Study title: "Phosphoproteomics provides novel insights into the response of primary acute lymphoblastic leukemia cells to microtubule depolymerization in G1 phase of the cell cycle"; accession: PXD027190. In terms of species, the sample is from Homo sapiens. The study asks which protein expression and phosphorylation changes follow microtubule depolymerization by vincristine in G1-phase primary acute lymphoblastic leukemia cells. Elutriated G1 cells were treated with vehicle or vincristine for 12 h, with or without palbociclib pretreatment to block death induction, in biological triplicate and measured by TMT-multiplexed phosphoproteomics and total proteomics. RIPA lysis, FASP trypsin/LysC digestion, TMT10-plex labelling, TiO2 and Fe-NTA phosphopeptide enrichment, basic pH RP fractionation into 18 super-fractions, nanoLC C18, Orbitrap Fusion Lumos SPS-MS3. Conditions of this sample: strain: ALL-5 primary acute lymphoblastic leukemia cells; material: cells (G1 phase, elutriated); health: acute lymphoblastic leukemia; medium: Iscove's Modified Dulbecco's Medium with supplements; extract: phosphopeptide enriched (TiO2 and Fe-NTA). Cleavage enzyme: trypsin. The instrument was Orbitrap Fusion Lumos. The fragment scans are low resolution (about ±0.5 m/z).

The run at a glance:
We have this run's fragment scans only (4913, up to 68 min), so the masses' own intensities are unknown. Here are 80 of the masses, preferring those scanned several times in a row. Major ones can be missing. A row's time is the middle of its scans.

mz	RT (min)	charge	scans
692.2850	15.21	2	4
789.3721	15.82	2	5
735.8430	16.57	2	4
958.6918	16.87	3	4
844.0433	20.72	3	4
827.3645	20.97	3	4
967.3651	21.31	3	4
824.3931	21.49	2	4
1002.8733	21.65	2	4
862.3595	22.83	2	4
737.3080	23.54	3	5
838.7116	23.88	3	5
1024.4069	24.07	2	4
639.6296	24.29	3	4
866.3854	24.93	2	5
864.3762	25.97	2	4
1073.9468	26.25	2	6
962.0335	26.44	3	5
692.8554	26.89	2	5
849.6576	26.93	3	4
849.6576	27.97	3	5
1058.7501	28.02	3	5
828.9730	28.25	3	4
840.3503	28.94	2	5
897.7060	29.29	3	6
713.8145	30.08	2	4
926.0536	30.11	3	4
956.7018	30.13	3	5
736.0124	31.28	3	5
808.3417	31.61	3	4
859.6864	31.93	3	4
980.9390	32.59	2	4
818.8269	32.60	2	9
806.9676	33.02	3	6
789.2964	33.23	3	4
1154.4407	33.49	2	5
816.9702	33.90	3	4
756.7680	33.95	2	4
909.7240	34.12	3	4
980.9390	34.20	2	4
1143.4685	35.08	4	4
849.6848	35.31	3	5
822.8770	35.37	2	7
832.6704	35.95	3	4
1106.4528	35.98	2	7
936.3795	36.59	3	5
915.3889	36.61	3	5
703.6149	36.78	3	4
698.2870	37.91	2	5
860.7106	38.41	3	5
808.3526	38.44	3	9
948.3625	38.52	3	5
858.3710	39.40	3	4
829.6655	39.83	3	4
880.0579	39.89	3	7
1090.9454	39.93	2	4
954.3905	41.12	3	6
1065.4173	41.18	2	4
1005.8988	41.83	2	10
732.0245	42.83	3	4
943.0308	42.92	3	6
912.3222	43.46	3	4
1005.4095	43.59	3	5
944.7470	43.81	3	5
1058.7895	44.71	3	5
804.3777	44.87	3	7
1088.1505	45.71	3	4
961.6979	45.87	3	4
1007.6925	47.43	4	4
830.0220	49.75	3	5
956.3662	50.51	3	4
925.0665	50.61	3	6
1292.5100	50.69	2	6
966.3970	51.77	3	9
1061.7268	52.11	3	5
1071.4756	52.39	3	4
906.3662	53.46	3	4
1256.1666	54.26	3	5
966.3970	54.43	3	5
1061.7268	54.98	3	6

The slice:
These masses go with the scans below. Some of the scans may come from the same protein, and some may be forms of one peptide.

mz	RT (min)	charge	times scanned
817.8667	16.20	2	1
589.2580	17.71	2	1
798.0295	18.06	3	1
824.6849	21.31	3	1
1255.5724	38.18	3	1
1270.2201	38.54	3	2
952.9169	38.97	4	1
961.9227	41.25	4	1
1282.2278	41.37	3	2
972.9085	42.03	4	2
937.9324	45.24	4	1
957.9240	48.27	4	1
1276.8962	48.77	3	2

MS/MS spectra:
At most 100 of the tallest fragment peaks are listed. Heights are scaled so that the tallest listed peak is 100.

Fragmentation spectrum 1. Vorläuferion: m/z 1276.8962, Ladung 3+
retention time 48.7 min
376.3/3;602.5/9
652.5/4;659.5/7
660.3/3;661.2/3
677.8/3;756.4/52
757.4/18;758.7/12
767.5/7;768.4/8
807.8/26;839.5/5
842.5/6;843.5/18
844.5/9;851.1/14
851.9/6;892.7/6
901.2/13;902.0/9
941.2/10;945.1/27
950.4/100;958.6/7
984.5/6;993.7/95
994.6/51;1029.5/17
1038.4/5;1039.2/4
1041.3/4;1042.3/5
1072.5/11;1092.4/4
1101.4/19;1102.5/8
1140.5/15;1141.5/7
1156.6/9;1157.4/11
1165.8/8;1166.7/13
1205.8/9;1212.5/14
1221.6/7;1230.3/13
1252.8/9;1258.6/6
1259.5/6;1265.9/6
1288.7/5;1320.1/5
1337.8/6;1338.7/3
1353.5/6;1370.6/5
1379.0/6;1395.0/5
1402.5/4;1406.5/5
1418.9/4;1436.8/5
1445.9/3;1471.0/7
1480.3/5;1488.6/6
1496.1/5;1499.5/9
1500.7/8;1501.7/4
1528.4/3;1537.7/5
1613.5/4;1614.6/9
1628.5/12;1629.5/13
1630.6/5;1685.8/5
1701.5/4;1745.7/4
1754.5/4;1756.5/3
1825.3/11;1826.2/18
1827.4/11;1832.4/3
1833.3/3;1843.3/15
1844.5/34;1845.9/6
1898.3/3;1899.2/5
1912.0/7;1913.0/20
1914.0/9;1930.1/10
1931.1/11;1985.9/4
Matched peaks: y16(2+) 993.7; y5 756.4; y19(2+) 1101.4; y6 843.5; y5 isotope 757.4; y17(2+) 1029.5; y9-18 1140.5; y13(2+) 851.1; b12 isotope 1629.5; y21(2+) 1230.3; y15-98(2+) or y14(2+) 901.2; b12 1628.5; y18(2+) 1072.5; b11 1499.5; b8 or y20-18(2+) 1156.6; y3 602.5; b28(2+) 1614.6; y6 isotope 844.5; b21-98(2+) 1205.8; y20(2+) 1165.8; b11 isotope 1500.7; y12(2+) 767.5; y4 659.5; y7 958.6; y11 1436.8; b13 1685.8; b7 1041.3; b15-98 1745.7; b29-98(2+) 1613.5; y16 1985.9; y1 376.3; y4 isotope 660.3
Top hit: (+229.16)-ALS(+79.97)EEMADTLEEGSASPTS(+79.97)PDYSLDSPGPEK(+229.16) [50%] / (+229.16)-ALS(+79.97)EEMADTLEEGSASPTSPDYS(+79.97)LDSPGPEK(+229.16) [20%] / (+229.16)-ALS(+79.97)EEMADTLEEGSAS(+79.97)PTSPDYSLDSPGPEK(+229.16) [10%] / (+229.16)-ALS(+79.97)EEMADTLEEGSASPTSPDY(+79.97)SLDSPGPEK(+229.16) [5%]
Too few site-determining ions to place the modification firmly.
Protein: SAM and SH3 domain-containing protein 3 (SASH3, O75995)

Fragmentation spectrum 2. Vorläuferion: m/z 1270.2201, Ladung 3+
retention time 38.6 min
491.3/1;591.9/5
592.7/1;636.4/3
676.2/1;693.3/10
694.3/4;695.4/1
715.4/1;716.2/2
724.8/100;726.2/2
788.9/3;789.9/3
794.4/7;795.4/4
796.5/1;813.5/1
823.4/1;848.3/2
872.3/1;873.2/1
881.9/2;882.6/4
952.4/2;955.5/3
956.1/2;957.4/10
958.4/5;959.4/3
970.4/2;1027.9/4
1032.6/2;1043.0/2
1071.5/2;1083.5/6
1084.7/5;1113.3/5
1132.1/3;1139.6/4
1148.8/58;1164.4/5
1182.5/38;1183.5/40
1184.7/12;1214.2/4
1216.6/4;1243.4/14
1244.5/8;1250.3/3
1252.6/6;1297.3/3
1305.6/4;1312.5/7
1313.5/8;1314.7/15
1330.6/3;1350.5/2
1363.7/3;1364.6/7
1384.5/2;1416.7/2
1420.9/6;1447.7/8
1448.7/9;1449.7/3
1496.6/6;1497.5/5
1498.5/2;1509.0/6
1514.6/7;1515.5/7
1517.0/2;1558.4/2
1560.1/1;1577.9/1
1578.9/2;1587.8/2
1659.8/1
Matched peaks: y13(2+) 724.8; y10 1182.5; b9 1243.4; y6 693.3; y8 957.4; y13 isotope 1448.7; y13 1447.7; b10-17 or b25-98(2+) 1313.5; b9 isotope 1244.5; b12 isotope 1515.5; y7 794.4; b10-18 1312.5; b12 1514.6; b12-18 1496.6; b8 1083.5; y10(2+) 591.9; y10-18 1164.4; b12-18 isotope 1497.5; b8 isotope 1084.7; y8 isotope 958.4; y6 isotope 694.3; y7 isotope 795.4; y5 636.4; y26(2+) 1363.7; y14(2+) 788.9; b10 1330.6; y17(2+) 955.5; b12-98 1416.7; y12 1350.5; b7 970.4; b7-18 952.4; y16(2+) 881.9
Top hit: (+229.16)-QAS(+79.97)TGSELC(+57.02)SPSPGSGSFGEEPPAPQYTGPFC(+57.02)GR [55%] / (+229.16)-QAST(+79.97)GSELC(+57.02)SPSPGSGSFGEEPPAPQYTGPFC(+57.02)GR [20%] / (+229.16)-QASTGS(+79.97)ELC(+57.02)SPSPGSGSFGEEPPAPQYTGPFC(+57.02)GR [15%]
Too few site-determining ions to place the modification firmly.
Protein: SAM and SH3 domain-containing protein 3 (SASH3, O75995)

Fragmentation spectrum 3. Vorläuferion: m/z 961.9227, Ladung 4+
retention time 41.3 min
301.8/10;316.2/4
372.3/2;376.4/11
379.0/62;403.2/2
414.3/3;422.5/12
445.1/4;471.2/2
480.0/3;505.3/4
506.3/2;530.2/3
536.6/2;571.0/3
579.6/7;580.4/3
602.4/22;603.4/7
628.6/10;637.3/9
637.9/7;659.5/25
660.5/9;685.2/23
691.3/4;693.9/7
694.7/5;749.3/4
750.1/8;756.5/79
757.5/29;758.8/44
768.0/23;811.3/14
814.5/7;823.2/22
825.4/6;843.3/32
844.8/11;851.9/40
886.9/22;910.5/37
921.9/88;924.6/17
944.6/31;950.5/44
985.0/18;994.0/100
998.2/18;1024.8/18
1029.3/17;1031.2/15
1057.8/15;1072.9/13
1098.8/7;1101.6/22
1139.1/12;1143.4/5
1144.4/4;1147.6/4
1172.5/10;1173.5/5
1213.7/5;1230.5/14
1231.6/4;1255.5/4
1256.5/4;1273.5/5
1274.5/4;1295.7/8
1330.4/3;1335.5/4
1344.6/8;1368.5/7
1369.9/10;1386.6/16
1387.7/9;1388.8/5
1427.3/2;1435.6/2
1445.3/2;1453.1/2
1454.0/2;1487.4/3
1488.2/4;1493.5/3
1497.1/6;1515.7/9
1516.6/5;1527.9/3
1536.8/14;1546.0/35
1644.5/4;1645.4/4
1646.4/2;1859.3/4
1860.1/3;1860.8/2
Matched peaks: y5 756.5; y5(2+) 379.0; y16-98(2+) 944.6; y5 isotope 757.5; y4 659.5; y3 602.4; y17(2+) 1029.3; b10 1386.6; y13(2+) or a5 811.3; y21(2+) 1230.5; y18(2+) 1072.9; y6(2+) 422.5; y1 376.4; b8 1172.5; y3(2+) 301.8; b11 1515.7; y4 isotope 660.5; y3 isotope 603.4; y6-18 825.4; b9 1273.5; b21-98(2+) 1213.7; b11 isotope 1516.6; b8 isotope 1173.5; b9-18 1255.5; y2 505.3; b9 isotope 1274.5; b19-18(2+) 1147.6; b2 414.3; y7(2+) 480.0
Top hit: (+229.16)-ALS(+79.97)EEM(+15.99)ADTLEEGSAS(+79.97)PTSPDYSLDSPGPEK(+229.16) [40%] / (+229.16)-ALS(+79.97)EEM(+15.99)ADTLEEGSASPTS(+79.97)PDYSLDSPGPEK(+229.16) [35%] / (+229.16)-ALS(+79.97)EEM(+15.99)ADTLEEGSASPTSPDY(+79.97)SLDSPGPEK(+229.16) [5%] / (+229.16)-ALS(+79.97)EEM(+15.99)ADTLEEGSASPTSPDYS(+79.97)LDSPGPEK(+229.16) [5%]
Too few site-determining ions to place the modification firmly.
Protein: SAM and SH3 domain-containing protein 3 (SASH3, O75995)

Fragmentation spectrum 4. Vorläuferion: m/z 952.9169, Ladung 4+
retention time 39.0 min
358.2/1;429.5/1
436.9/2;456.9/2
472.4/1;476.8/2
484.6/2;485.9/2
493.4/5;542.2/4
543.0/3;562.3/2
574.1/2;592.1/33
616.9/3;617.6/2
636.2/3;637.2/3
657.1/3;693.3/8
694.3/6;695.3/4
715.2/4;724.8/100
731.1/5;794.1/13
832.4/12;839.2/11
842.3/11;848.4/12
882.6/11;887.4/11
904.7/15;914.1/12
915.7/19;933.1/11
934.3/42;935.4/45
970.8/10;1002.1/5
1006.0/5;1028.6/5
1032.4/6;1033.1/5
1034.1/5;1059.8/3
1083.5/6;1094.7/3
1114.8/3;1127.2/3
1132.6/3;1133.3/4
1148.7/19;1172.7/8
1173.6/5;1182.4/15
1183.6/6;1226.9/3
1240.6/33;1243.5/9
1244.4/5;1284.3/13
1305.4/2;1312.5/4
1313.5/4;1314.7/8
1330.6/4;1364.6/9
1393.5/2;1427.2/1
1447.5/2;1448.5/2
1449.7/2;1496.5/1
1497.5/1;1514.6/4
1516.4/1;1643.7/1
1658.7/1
Matched peaks: y13(2+) 724.8; y10(2+) 592.1; y10 1182.4; y7 794.1; b9 1243.5; y6 693.3; b8 1083.5; b9 isotope 1244.4; b12 1514.6; b10 1330.6; b10-18 1312.5; b21-98(2+) 1132.6; y5 636.2; y13 1447.5; y13 isotope 1448.5; b1 358.2
Top hit: (+229.16)-QASTGS(+79.97)ELC(+57.02)SPSPGSGSFGEEPPAPQYTGPFC(+57.02)GR [65%] / (+229.16)-QAS(+79.97)TGSELC(+57.02)SPSPGSGSFGEEPPAPQYTGPFC(+57.02)GR [15%]
Too few site-determining ions to place the modification firmly.
Protein: SAM and SH3 domain-containing protein 3 (SASH3, O75995)

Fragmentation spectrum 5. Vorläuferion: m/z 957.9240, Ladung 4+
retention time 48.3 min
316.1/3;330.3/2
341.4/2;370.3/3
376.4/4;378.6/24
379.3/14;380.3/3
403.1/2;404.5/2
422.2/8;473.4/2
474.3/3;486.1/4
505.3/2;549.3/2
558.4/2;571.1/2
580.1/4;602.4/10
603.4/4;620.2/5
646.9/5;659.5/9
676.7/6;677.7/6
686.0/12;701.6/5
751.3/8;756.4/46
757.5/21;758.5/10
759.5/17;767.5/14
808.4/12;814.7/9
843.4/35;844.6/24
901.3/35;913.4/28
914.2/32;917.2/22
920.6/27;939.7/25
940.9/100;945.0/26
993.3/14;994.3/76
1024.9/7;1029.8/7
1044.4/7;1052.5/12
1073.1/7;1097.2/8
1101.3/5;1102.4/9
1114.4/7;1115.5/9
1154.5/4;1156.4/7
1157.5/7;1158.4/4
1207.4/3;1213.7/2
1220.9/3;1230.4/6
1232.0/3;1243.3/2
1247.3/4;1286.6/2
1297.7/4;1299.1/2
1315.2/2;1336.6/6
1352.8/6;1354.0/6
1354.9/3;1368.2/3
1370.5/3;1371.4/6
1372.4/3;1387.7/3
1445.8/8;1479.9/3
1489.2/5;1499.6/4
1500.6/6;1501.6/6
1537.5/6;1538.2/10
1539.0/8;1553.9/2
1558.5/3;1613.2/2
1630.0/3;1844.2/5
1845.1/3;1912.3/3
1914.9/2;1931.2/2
Matched peaks: y15-18(2+) 940.9; y5 756.4; y6 843.4; y14(2+) or y15-98(2+) 901.3; b15-18(2+) 913.4; y16-98(2+) 945.0; y5(2+) 378.6; b16-98(2+) 917.2; y5 isotope 757.5; y16(2+) 993.3; y12(2+) 767.5; b10(2+) 686.0; y3 602.4; y4 659.5; y6(2+) 422.2; b8 1156.4; y3 isotope 603.4; y1 376.4; b11 1499.6; y4(2+) 330.3; y22(2+) 1286.6; y2 505.3
Top hit: (+229.16)-ALS(+79.97)EEMADTLEEGSASPTS(+79.97)PDYSLDSPGPEK(+229.16) [30%] / (+229.16)-ALSEEMADT(+79.97)LEEGSASPTS(+79.97)PDYSLDSPGPEK(+229.16) [25%] / (+229.16)-ALS(+79.97)EEMADTLEEGSAS(+79.97)PTSPDYSLDSPGPEK(+229.16) [5%] / (+229.16)-ALS(+79.97)EEMADTLEEGSASPTSPDYS(+79.97)LDSPGPEK(+229.16) [5%]
Too few site-determining ions to place the modification firmly.
Protein: SAM and SH3 domain-containing protein 3 (SASH3, O75995), if the peptide is right

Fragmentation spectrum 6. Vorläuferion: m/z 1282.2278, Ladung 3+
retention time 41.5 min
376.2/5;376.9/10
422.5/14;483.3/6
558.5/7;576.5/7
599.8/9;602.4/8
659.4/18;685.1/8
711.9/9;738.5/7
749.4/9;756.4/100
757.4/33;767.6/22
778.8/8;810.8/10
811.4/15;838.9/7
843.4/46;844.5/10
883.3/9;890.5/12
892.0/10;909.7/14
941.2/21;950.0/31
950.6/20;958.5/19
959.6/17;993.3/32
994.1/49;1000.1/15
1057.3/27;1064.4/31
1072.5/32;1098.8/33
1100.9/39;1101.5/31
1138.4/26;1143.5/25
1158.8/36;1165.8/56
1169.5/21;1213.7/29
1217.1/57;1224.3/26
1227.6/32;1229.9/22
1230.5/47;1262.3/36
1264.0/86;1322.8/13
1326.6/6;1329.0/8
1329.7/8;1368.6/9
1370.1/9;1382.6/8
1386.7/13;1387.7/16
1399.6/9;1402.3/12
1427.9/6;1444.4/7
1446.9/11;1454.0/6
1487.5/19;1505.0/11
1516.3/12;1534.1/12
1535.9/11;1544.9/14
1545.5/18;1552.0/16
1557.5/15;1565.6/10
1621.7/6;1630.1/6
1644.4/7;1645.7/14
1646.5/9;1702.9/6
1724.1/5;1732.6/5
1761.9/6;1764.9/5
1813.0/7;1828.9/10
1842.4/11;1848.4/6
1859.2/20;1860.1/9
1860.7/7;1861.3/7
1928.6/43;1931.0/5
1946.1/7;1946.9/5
Matched peaks: y5 756.4; y20(2+) 1165.8; y21(2+) 1230.5; y6 843.4; y19(2+) 1100.9; b21(2+) 1262.3; y9 1158.8; y5 isotope 757.4; y18(2+) 1072.5; y16(2+) 993.3; b21-98(2+) 1213.7; b7 1057.3; y12(2+) 767.6; y7 958.5; a11 1487.5; b26(2+) 1545.5; y4 659.4; b23(2+) 1387.7; y6(2+) 422.5; b10 1386.7; y13(2+) 810.8; y6 isotope 844.5; b10-18 1368.6; y3 602.4; b24(2+) 1444.4; y5-18 738.5; b15-98 1761.9; b3-98 483.3; b29-98(2+) 1621.7; y30-98(2+) 1724.1; y1 376.2
Top hit: (+229.16)-ALS(+79.97)EEM(+15.99)ADTLEEGSAS(+79.97)PTSPDYSLDSPGPEK(+229.16) [45%] / (+229.16)-ALS(+79.97)EEM(+15.99)ADTLEEGSASPTS(+79.97)PDYSLDSPGPEK(+229.16) [40%] / (+229.16)-ALS(+79.97)EEM(+15.99)ADTLEEGSASPT(+79.97)SPDYSLDSPGPEK(+229.16) [10%]
Too few site-determining ions to place the modification firmly.
Protein: SAM and SH3 domain-containing protein 3 (SASH3, O75995)

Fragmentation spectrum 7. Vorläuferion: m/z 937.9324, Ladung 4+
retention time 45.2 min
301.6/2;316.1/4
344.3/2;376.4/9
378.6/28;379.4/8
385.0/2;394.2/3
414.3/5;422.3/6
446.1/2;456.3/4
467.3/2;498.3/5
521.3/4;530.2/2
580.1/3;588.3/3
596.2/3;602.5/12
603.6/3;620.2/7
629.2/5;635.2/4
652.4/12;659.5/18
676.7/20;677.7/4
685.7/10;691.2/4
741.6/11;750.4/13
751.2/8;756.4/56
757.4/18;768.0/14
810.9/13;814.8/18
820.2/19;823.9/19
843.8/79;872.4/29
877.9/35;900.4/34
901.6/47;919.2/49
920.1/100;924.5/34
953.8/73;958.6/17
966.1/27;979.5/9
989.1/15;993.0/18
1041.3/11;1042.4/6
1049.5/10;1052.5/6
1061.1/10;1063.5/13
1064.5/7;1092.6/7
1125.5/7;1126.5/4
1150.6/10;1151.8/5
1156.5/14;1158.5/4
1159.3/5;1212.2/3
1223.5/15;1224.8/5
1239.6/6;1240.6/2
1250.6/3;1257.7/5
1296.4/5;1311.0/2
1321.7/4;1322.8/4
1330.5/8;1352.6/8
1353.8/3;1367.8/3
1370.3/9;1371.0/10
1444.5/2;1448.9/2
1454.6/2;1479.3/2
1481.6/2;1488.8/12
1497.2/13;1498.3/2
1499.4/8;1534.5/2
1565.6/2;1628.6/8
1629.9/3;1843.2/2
Matched peaks: y6 843.8; y16(2+) 953.8; y5 756.4; b6-98 872.4; y5 isotope 757.4; y4 659.5; y7 958.6; y17(2+) 989.1; b8 1156.5; b11(2+) 750.4; y13(2+) 810.9; b26(2+) or b27-98(2+) 1497.2; y3 602.5; b5-98 741.6; b7 1041.3; y19(2+) 1061.1; y1 376.4; b10-18 1352.6; b12 1628.6; y6(2+) 422.3; b9-18 1239.6; b7 isotope 1042.4; b2 414.3; b22(2+) 1296.4; b9 1257.7; y10 1321.7; y10 isotope 1322.8; y9 1158.5; b10-18 isotope 1353.8; y9(2+) 580.1; y3 isotope 603.6; b9-18 isotope 1240.6
Top hit: (+229.16)-ALS(+79.97)EEMADTLEEGSASPTSPDYSLDSPGPEK(+229.16) [99%]
Protein: SAM and SH3 domain-containing protein 3 (SASH3, O75995)

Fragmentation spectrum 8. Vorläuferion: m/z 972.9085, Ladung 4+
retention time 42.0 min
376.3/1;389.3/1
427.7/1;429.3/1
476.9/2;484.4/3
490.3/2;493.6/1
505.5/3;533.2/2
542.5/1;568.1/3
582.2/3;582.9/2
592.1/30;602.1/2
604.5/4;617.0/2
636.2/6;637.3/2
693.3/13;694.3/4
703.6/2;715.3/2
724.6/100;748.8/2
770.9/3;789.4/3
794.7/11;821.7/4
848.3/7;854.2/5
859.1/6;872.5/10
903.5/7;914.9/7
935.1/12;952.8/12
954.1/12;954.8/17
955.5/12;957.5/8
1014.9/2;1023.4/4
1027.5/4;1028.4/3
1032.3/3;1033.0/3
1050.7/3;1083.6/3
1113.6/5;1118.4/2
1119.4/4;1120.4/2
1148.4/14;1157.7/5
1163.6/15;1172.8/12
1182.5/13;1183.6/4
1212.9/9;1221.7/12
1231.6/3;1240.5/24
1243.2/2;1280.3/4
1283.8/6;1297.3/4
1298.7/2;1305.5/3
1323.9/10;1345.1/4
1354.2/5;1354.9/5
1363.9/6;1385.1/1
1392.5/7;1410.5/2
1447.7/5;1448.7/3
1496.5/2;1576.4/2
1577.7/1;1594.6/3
Matched peaks: y13(2+) 724.6; y10(2+) 592.1; y24(2+) 1240.5; y22(2+) or b20-18(2+) 1148.4; y6 693.3; y10 1182.5; b21(2+) 1221.7; y17(2+) 955.5; b21-98(2+) 1172.8; y7 794.7; y25(2+) 1323.9; b7-98 872.5; b21-18(2+) or b21-17(2+) 1212.9; y8 957.5; b10-18 1392.5; y5 636.2; y26-98(2+) 1354.9; y13 1447.7; y10 isotope 1183.6; y6 isotope 694.3; y19(2+) 1027.5; y13 isotope 1448.7; b12 1594.6; b8 1083.6; b10 1410.5; b12-98 1496.5; y5 isotope 637.3; b2 429.3
Top hit: (+229.16)-QASTGS(+79.97)ELC(+57.02)S(+79.97)PSPGSGSFGEEPPAPQYTGPFC(+57.02)GR [20%] / (+229.16)-QAS(+79.97)TGS(+79.97)ELC(+57.02)SPSPGSGSFGEEPPAPQYTGPFC(+57.02)GR [15%] / (+229.16)-QAS(+79.97)TGSELC(+57.02)S(+79.97)PSPGSGSFGEEPPAPQYTGPFC(+57.02)GR [10%] / (+229.16)-QAS(+79.97)T(+79.97)GSELC(+57.02)SPSPGSGSFGEEPPAPQYTGPFC(+57.02)GR [10%]
Too few site-determining ions to place the modification firmly.
Protein: SAM and SH3 domain-containing protein 3 (SASH3, O75995), if the peptide is right

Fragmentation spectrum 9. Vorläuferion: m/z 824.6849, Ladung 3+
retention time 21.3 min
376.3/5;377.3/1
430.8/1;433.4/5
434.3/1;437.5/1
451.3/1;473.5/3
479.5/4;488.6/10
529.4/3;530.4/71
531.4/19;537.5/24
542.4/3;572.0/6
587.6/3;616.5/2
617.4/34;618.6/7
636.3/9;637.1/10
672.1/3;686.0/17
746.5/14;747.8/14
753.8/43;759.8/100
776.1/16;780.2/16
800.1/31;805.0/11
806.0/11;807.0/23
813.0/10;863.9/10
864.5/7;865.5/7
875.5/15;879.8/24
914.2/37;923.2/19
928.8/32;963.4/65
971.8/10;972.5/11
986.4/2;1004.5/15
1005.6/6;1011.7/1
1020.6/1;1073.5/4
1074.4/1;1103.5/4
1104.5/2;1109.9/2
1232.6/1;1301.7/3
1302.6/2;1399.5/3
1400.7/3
Matched peaks: y3 530.4; y4 617.4; b13(2+) 928.8; b7(2+) 537.5; b13-98(2+) 879.8; y3 isotope 531.4; b14-98(2+) 923.2; b10-98(2+) 686.0; y7 1004.5; y6 875.5; y5 746.5; b7-98(2+) 488.6; b14(2+) or b15-98(2+) 971.8; b12(2+) 863.9; b9-98(2+) 636.3; y4 isotope 618.6; b8-98(2+) 572.0; y7 isotope 1005.6; y1 376.3; y2 433.4; y8 1103.5; b7 1073.5; b3-98 542.4; y10 1399.5; y10-98 1301.7; y10 isotope 1400.7; y8 isotope 1104.5; y10-98 isotope 1302.6; b6-98(2+) 430.8; y2 isotope 434.3; y1 isotope 377.3; b7 isotope 1074.4; y9 1232.6
Top hit: (+229.16)-SRS(+79.97)TC(+57.02)GDS(+79.97)EVEEESPGK(+229.16) [45%] / (+229.16)-S(+79.97)RSTC(+57.02)GDS(+79.97)EVEEESPGK(+229.16) [45%] / (+229.16)-SRST(+79.97)C(+57.02)GDS(+79.97)EVEEESPGK(+229.16) [10%]
Too few site-determining ions to place the modification firmly.
Protein: Bromodomain-containing protein 1 (BRD1, O95696)

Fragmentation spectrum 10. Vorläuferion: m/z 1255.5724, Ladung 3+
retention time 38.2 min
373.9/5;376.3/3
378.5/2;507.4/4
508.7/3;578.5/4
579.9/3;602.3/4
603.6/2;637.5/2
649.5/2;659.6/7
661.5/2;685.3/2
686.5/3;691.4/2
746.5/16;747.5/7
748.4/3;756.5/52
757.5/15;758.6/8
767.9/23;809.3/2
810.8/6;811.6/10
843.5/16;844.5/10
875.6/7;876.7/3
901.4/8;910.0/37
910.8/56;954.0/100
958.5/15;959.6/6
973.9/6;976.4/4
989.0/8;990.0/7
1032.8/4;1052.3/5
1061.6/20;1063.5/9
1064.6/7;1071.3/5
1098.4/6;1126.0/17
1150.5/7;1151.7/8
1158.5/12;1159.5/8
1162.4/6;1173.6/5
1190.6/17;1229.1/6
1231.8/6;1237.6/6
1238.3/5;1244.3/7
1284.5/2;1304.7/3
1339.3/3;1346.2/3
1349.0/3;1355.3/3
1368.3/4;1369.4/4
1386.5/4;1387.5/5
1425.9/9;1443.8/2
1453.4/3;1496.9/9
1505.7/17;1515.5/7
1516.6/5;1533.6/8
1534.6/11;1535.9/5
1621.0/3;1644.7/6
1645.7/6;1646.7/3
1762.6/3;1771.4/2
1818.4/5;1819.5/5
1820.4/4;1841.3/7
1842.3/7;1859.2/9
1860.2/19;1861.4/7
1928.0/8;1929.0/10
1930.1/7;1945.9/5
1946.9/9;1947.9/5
Compared with scan 7, the neutral mass is about 15.99 Da heavier. The peaks in common include that scan's y1, y4, y5, y6, y7, y9, y9(2+) and y17(2+). Shifted by that mass: scan 7's b12 to 1644.7.
Matched peaks: y5 756.5; y15(2+) 910.0; y20(2+) 1126.0; y6 843.5; y7 958.5; y5 isotope 757.5; y9 1158.5; y6 isotope 844.5; b16 1946.9; y17(2+) 989.0; y15-17(2+) or y15-18(2+) 901.4; y9 isotope 1159.5; y4 659.6; b12 isotope 1645.7; b12 1644.7; b21-98(2+) 1173.6; b17-98 1945.9; b16 isotope 1947.9; y18(2+) 1032.8; y1 376.3; y9(2+) 579.9; y10-17 1304.7; y10(2+) 661.5
Top hit: (+229.16)-ALS(+79.97)EEM(+15.99)ADTLEEGSASPTSPDYSLDSPGPEK(+229.16) [80%] / (+229.16)-ALSEEM(+15.99)ADT(+79.97)LEEGSASPTSPDYSLDSPGPEK(+229.16) [15%]
Too few site-determining ions to place the modification firmly.
Protein: SAM and SH3 domain-containing protein 3 (SASH3, O75995)

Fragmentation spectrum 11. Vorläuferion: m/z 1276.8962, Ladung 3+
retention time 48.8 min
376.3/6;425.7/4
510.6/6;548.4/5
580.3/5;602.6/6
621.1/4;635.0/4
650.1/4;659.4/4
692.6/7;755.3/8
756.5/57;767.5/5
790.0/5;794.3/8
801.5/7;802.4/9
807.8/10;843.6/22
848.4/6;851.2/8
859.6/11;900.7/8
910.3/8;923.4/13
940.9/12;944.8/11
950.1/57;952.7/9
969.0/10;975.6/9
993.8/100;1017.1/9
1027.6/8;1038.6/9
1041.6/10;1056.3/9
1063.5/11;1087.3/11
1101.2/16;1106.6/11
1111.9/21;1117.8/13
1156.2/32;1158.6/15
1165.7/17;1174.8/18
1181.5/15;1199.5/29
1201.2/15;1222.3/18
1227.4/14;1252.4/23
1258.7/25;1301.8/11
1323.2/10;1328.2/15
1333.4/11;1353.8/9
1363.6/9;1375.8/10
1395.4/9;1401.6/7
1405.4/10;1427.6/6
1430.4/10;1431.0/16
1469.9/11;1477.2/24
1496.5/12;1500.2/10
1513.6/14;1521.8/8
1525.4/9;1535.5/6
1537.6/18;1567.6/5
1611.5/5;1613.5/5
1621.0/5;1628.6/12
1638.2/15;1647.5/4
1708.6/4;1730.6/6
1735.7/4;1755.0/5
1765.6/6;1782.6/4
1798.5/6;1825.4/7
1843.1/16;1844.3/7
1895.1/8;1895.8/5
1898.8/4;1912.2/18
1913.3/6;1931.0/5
Relative to scan 7, the neutral mass is about 79.97 Da heavier. The peaks in common include scan 7's b7, b12, y1, y4, y5, y6 and y9. Shifted by that mass, divided by the ion's charge: that scan's y16(2+) to 993.8, y19(2+) to 1101.2.
Matched peaks: y16(2+) 993.8; y5 756.5; y15(2+) 950.1; y6 843.6; b26(2+) 1537.6; y20(2+) 1165.7; y19(2+) 1101.2; y9 1158.6; b12 1628.6; y16-98(2+) 944.8; y25(2+) 1430.4; b7 1041.6; b18-18(2+) 1056.3; b11-98 1401.6; y1 376.3; b16 1931.0; y12(2+) 767.5; y15 1898.8; y4 659.4
Top hit: (+229.16)-ALS(+79.97)EEMADTLEEGSASPTS(+79.97)PDYSLDSPGPEK(+229.16) [50%] / (+229.16)-ALS(+79.97)EEMADTLEEGSASPTSPDYSLDS(+79.97)PGPEK(+229.16) [20%] / (+229.16)-ALS(+79.97)EEMADTLEEGSASPTSPDY(+79.97)SLDSPGPEK(+229.16) [10%] / (+229.16)-ALS(+79.97)EEMADTLEEGSAS(+79.97)PTSPDYSLDSPGPEK(+229.16) [5%]
Too few site-determining ions to place the modification firmly.
Protein: SAM and SH3 domain-containing protein 3 (SASH3, O75995)

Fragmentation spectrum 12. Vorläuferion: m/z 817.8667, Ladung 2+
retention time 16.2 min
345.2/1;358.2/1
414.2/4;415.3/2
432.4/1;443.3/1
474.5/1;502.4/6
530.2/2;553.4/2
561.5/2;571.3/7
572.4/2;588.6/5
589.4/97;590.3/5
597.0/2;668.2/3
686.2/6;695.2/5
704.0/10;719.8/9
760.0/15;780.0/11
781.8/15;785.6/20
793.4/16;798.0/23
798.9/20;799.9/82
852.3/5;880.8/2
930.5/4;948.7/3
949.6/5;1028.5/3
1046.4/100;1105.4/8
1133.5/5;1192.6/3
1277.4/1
Matched peaks: y9 1046.4; b4 589.4; b4-18 571.3; b3 502.4; y7 852.3; b4 isotope 590.3; y10 1133.5; y9-18 1028.5; b10 1192.6; y9-98 948.7; a4 561.5; y4 530.2; b1 358.2; y3-98 345.2
Top hit: (+229.16)-QGSSPPPPQSS(+79.97)QE [98%]
Protein: E3 ubiquitin-protein ligase MARCHF6 (MARCHF6, O60337)

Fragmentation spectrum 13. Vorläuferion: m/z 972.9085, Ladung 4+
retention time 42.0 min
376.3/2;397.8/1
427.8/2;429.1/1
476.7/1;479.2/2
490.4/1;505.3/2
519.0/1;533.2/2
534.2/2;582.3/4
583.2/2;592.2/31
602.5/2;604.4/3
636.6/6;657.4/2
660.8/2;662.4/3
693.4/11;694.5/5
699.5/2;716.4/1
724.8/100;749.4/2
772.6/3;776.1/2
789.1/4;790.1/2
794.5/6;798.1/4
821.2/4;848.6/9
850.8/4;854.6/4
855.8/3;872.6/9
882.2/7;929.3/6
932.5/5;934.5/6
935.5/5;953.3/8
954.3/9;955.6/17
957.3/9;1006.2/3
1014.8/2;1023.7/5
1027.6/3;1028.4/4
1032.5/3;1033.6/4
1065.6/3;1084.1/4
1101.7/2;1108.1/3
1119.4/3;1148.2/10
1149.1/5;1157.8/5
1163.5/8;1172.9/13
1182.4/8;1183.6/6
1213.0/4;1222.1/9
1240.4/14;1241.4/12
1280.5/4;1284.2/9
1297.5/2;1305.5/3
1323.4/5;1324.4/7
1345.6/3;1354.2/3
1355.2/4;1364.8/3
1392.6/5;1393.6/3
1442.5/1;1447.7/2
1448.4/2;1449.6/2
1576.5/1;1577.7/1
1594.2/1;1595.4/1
Matched peaks: y13(2+) 724.8; y10(2+) 592.2; y17(2+) 955.6; y24(2+) 1240.4; b21-98(2+) 1172.9; y6 693.4; y22(2+) or b20-18(2+) 1148.2; y8 957.3; b8 1163.5; y7 794.5; b9 1323.4; b10-18 1392.6; y6 isotope 694.5; b7-18 1032.5; b10-18 isotope 1393.6; b8-98 1065.6; b20-98(2+) 1108.1; y19(2+) 1027.6; y13 1447.7
Top hit: (+229.16)-QAS(+79.97)TGS(+79.97)ELC(+57.02)SPSPGSGSFGEEPPAPQYTGPFC(+57.02)GR [35%] / (+229.16)-QAS(+79.97)T(+79.97)GSELC(+57.02)SPSPGSGSFGEEPPAPQYTGPFC(+57.02)GR [15%] / (+229.16)-QAST(+79.97)GS(+79.97)ELC(+57.02)SPSPGSGSFGEEPPAPQYTGPFC(+57.02)GR [15%] / (+229.16)-QASTGSELC(+57.02)S(+79.97)PS(+79.97)PGSGSFGEEPPAPQYTGPFC(+57.02)GR [10%]
Too few site-determining ions to place the modification firmly.
Protein: SAM and SH3 domain-containing protein 3 (SASH3, O75995), if the peptide is right

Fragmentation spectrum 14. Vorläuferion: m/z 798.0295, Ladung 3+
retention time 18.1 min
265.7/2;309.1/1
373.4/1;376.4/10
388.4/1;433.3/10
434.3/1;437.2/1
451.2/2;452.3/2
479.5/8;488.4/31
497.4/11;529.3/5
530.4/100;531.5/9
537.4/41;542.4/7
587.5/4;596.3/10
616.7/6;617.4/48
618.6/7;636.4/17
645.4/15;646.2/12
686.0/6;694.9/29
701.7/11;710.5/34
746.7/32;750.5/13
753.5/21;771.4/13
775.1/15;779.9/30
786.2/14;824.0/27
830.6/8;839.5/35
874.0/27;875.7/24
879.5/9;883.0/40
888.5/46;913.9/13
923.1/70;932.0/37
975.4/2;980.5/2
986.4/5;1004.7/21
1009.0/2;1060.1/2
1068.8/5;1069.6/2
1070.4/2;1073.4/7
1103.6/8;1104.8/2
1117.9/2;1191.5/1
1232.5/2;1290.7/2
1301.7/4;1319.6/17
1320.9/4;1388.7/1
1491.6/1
Matched peaks: y3 530.4; b14-18(2+) 923.1; y4 617.4; b13(2+) 888.5; b7(2+) 537.4; b14-98(2+) 883.0; b14(2+) 932.0; b13-98(2+) 839.5; b11-98(2+) 710.5; y12(2+) or y5 746.7; b7-98(2+) 488.4; b10(2+) 694.9; b12(2+) 824.0; y6 875.7; y7 1004.7; y10 1319.6; b9-18(2+) 636.4; b12-98(2+) 775.1; b9(2+) 645.4; b11-18(2+) 750.5; b9-98(2+) 596.3; y2 433.3; y1 376.4; y3 isotope 531.5; b13-18(2+) 879.5; y8 1103.6; y4 isotope 618.6; b3-98 542.4; b7 1073.4; b10-18(2+) 686.0; y10-18 1301.7; b16(2+) 1009.0; b7-98 975.4; y3(2+) 265.7; b10-98 1290.7; y8 isotope 1104.8; y2 isotope 434.3; b10 1388.7; b9-98 1191.5
Top hit: (+229.16)-S(+79.97)RSTC(+57.02)GDSEVEEESPGK(+229.16) [60%] / (+229.16)-SRS(+79.97)TC(+57.02)GDSEVEEESPGK(+229.16) [30%] / (+229.16)-SRST(+79.97)C(+57.02)GDSEVEEESPGK(+229.16) [5%]
Too few site-determining ions to place the modification firmly.
Protein: Bromodomain-containing protein 1 (BRD1, O95696)

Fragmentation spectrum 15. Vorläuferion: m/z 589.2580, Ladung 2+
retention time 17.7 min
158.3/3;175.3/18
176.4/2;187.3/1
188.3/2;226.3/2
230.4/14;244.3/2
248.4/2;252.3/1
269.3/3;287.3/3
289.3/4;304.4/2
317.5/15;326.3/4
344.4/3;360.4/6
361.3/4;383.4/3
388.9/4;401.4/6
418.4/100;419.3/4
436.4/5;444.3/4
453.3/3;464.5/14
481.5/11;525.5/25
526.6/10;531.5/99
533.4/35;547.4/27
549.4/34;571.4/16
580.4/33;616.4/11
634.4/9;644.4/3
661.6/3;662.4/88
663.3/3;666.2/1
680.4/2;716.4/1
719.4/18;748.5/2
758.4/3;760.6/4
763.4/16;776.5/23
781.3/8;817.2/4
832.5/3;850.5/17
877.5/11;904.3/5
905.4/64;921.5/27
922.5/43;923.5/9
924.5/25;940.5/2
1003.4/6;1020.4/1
Matched peaks: y4 418.4; b4-98 662.4; b3-98 533.4; p-18(2+) 580.4; y5 547.4; b6-98 776.5; y1 175.3; b5-98 719.4; y7-98 763.4; b1 317.5; b2 464.5; y6-98 616.4; y4-17 401.4; b7 1003.4; a2 436.4; y4 isotope 419.3; b4 760.6; a1 289.3; y3 361.3; b4-98 isotope 663.3; y1-17 158.3; y2-17 287.3; y3-17 344.4; y2 304.4
Top hit: (+229.16)-SFS(+79.97)EGGER [95%]
Protein: mRNA decay activator protein ZFP36L1 (ZFP36L1, Q07352)

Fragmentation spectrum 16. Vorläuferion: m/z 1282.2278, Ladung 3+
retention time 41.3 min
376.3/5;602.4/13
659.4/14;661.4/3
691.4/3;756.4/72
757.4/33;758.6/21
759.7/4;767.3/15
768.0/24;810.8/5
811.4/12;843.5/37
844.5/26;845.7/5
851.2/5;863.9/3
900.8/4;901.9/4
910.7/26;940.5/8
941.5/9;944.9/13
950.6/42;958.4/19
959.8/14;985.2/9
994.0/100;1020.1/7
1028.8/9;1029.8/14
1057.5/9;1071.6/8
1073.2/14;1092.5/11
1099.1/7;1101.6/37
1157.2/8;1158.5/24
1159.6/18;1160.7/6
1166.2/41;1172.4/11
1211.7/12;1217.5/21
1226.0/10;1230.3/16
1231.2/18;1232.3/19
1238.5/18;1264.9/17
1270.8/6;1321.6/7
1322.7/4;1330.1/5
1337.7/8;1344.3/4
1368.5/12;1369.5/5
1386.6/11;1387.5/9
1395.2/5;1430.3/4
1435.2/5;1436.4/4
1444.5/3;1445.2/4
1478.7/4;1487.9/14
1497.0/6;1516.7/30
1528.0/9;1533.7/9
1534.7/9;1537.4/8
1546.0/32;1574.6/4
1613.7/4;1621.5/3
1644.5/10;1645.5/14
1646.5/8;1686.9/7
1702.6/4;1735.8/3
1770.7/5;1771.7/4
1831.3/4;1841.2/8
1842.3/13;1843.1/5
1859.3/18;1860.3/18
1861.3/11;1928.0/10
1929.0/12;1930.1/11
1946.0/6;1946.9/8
Matched peaks: y5 756.4; y6 843.5; y5 isotope 757.4; y12-17 1516.7; y6 isotope 844.5; y9 1158.5; y7 958.4; y9 isotope 1159.6; y21(2+) 1230.3; y12(2+) 767.3; b18(2+) 1073.2; y4 659.4; y3 602.4; b10-18 1368.5; b10 1386.6; b8 1172.4; b12 1644.5; y12 1533.7; y12 isotope 1534.7; y17(2+) 1028.8; y8 1071.6; y10 1321.6; b10-18 isotope 1369.5; b14-18 1770.7; y1 376.3; y25(2+) 1430.3; b14-18 isotope 1771.7; y15-98(2+) 900.8; y10 isotope 1322.7; y10(2+) 661.4
Top hit: (+229.16)-ALS(+79.97)EEM(+15.99)ADTLEEGSASPTS(+79.97)PDYSLDSPGPEK(+229.16) [40%] / (+229.16)-ALS(+79.97)EEM(+15.99)ADTLEEGSAS(+79.97)PTSPDYSLDSPGPEK(+229.16) [30%] / (+229.16)-ALS(+79.97)EEM(+15.99)ADTLEEGSASPT(+79.97)SPDYSLDSPGPEK(+229.16) [10%] / (+229.16)-ALSEEM(+15.99)ADT(+79.97)LEEGSASPTS(+79.97)PDYSLDSPGPEK(+229.16) [5%]
Too few site-determining ions to place the modification firmly.
Protein: SAM and SH3 domain-containing protein 3 (SASH3, O75995)

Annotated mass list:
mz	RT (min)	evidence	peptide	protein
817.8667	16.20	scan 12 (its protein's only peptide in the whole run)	(+229.16)-QGSSPPPPQSS(+79.97)QE	MARCHF6 (rests on one peptide)
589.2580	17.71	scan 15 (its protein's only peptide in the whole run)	(+229.16)-SFS(+79.97)EGGER	ZFP36L1 (rests on one peptide)
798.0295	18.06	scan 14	(+229.16)-S(+79.97)RSTC(+57.02)GDSEVEEESPGK(+229.16) (site uncertain)	BRD1
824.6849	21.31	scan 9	(+229.16)-SRS(+79.97)TC(+57.02)GDS(+79.97)EVEEESPGK(+229.16) (site uncertain)	BRD1
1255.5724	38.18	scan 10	(+229.16)-ALS(+79.97)EEM(+15.99)ADTLEEGSASPTSPDYSLDSPGPEK(+229.16) (site uncertain)	SASH3
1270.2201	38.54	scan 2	(+229.16)-QAS(+79.97)TGSELC(+57.02)SPSPGSGSFGEEPPAPQYTGPFC(+57.02)GR (site uncertain)	SASH3
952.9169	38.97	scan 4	(+229.16)-QASTGS(+79.97)ELC(+57.02)SPSPGSGSFGEEPPAPQYTGPFC(+57.02)GR (site uncertain)	SASH3
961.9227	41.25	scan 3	(+229.16)-ALS(+79.97)EEM(+15.99)ADTLEEGSAS(+79.97)PTSPDYSLDSPGPEK(+229.16) (site uncertain)	SASH3
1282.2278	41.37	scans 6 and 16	(+229.16)-ALS(+79.97)EEM(+15.99)ADTLEEGSAS(+79.97)PTSPDYSLDSPGPEK(+229.16) (site uncertain)	SASH3
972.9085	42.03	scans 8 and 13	(+229.16)-QAS(+79.97)TGS(+79.97)ELC(+57.02)SPSPGSGSFGEEPPAPQYTGPFC(+57.02)GR (only a guess)	SASH3, if the peptide is right
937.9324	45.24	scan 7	(+229.16)-ALS(+79.97)EEMADTLEEGSASPTSPDYSLDSPGPEK(+229.16)	SASH3
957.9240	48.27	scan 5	(+229.16)-ALS(+79.97)EEMADTLEEGSASPTS(+79.97)PDYSLDSPGPEK(+229.16) (only a guess)	SASH3, if the peptide is right
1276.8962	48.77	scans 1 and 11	(+229.16)-ALS(+79.97)EEMADTLEEGSASPTS(+79.97)PDYSLDSPGPEK(+229.16) (site uncertain)	SASH3

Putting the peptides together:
- Scans 1, 2, 3, 4, 6, 7, 10, 11 and 16: 2 peptides of SAM and SH3 domain-containing protein 3 (SASH3, O75995). These scans cover residues 95-125 and 144-177 of its 380 residues. Scans 5, 8 and 13 may belong here too.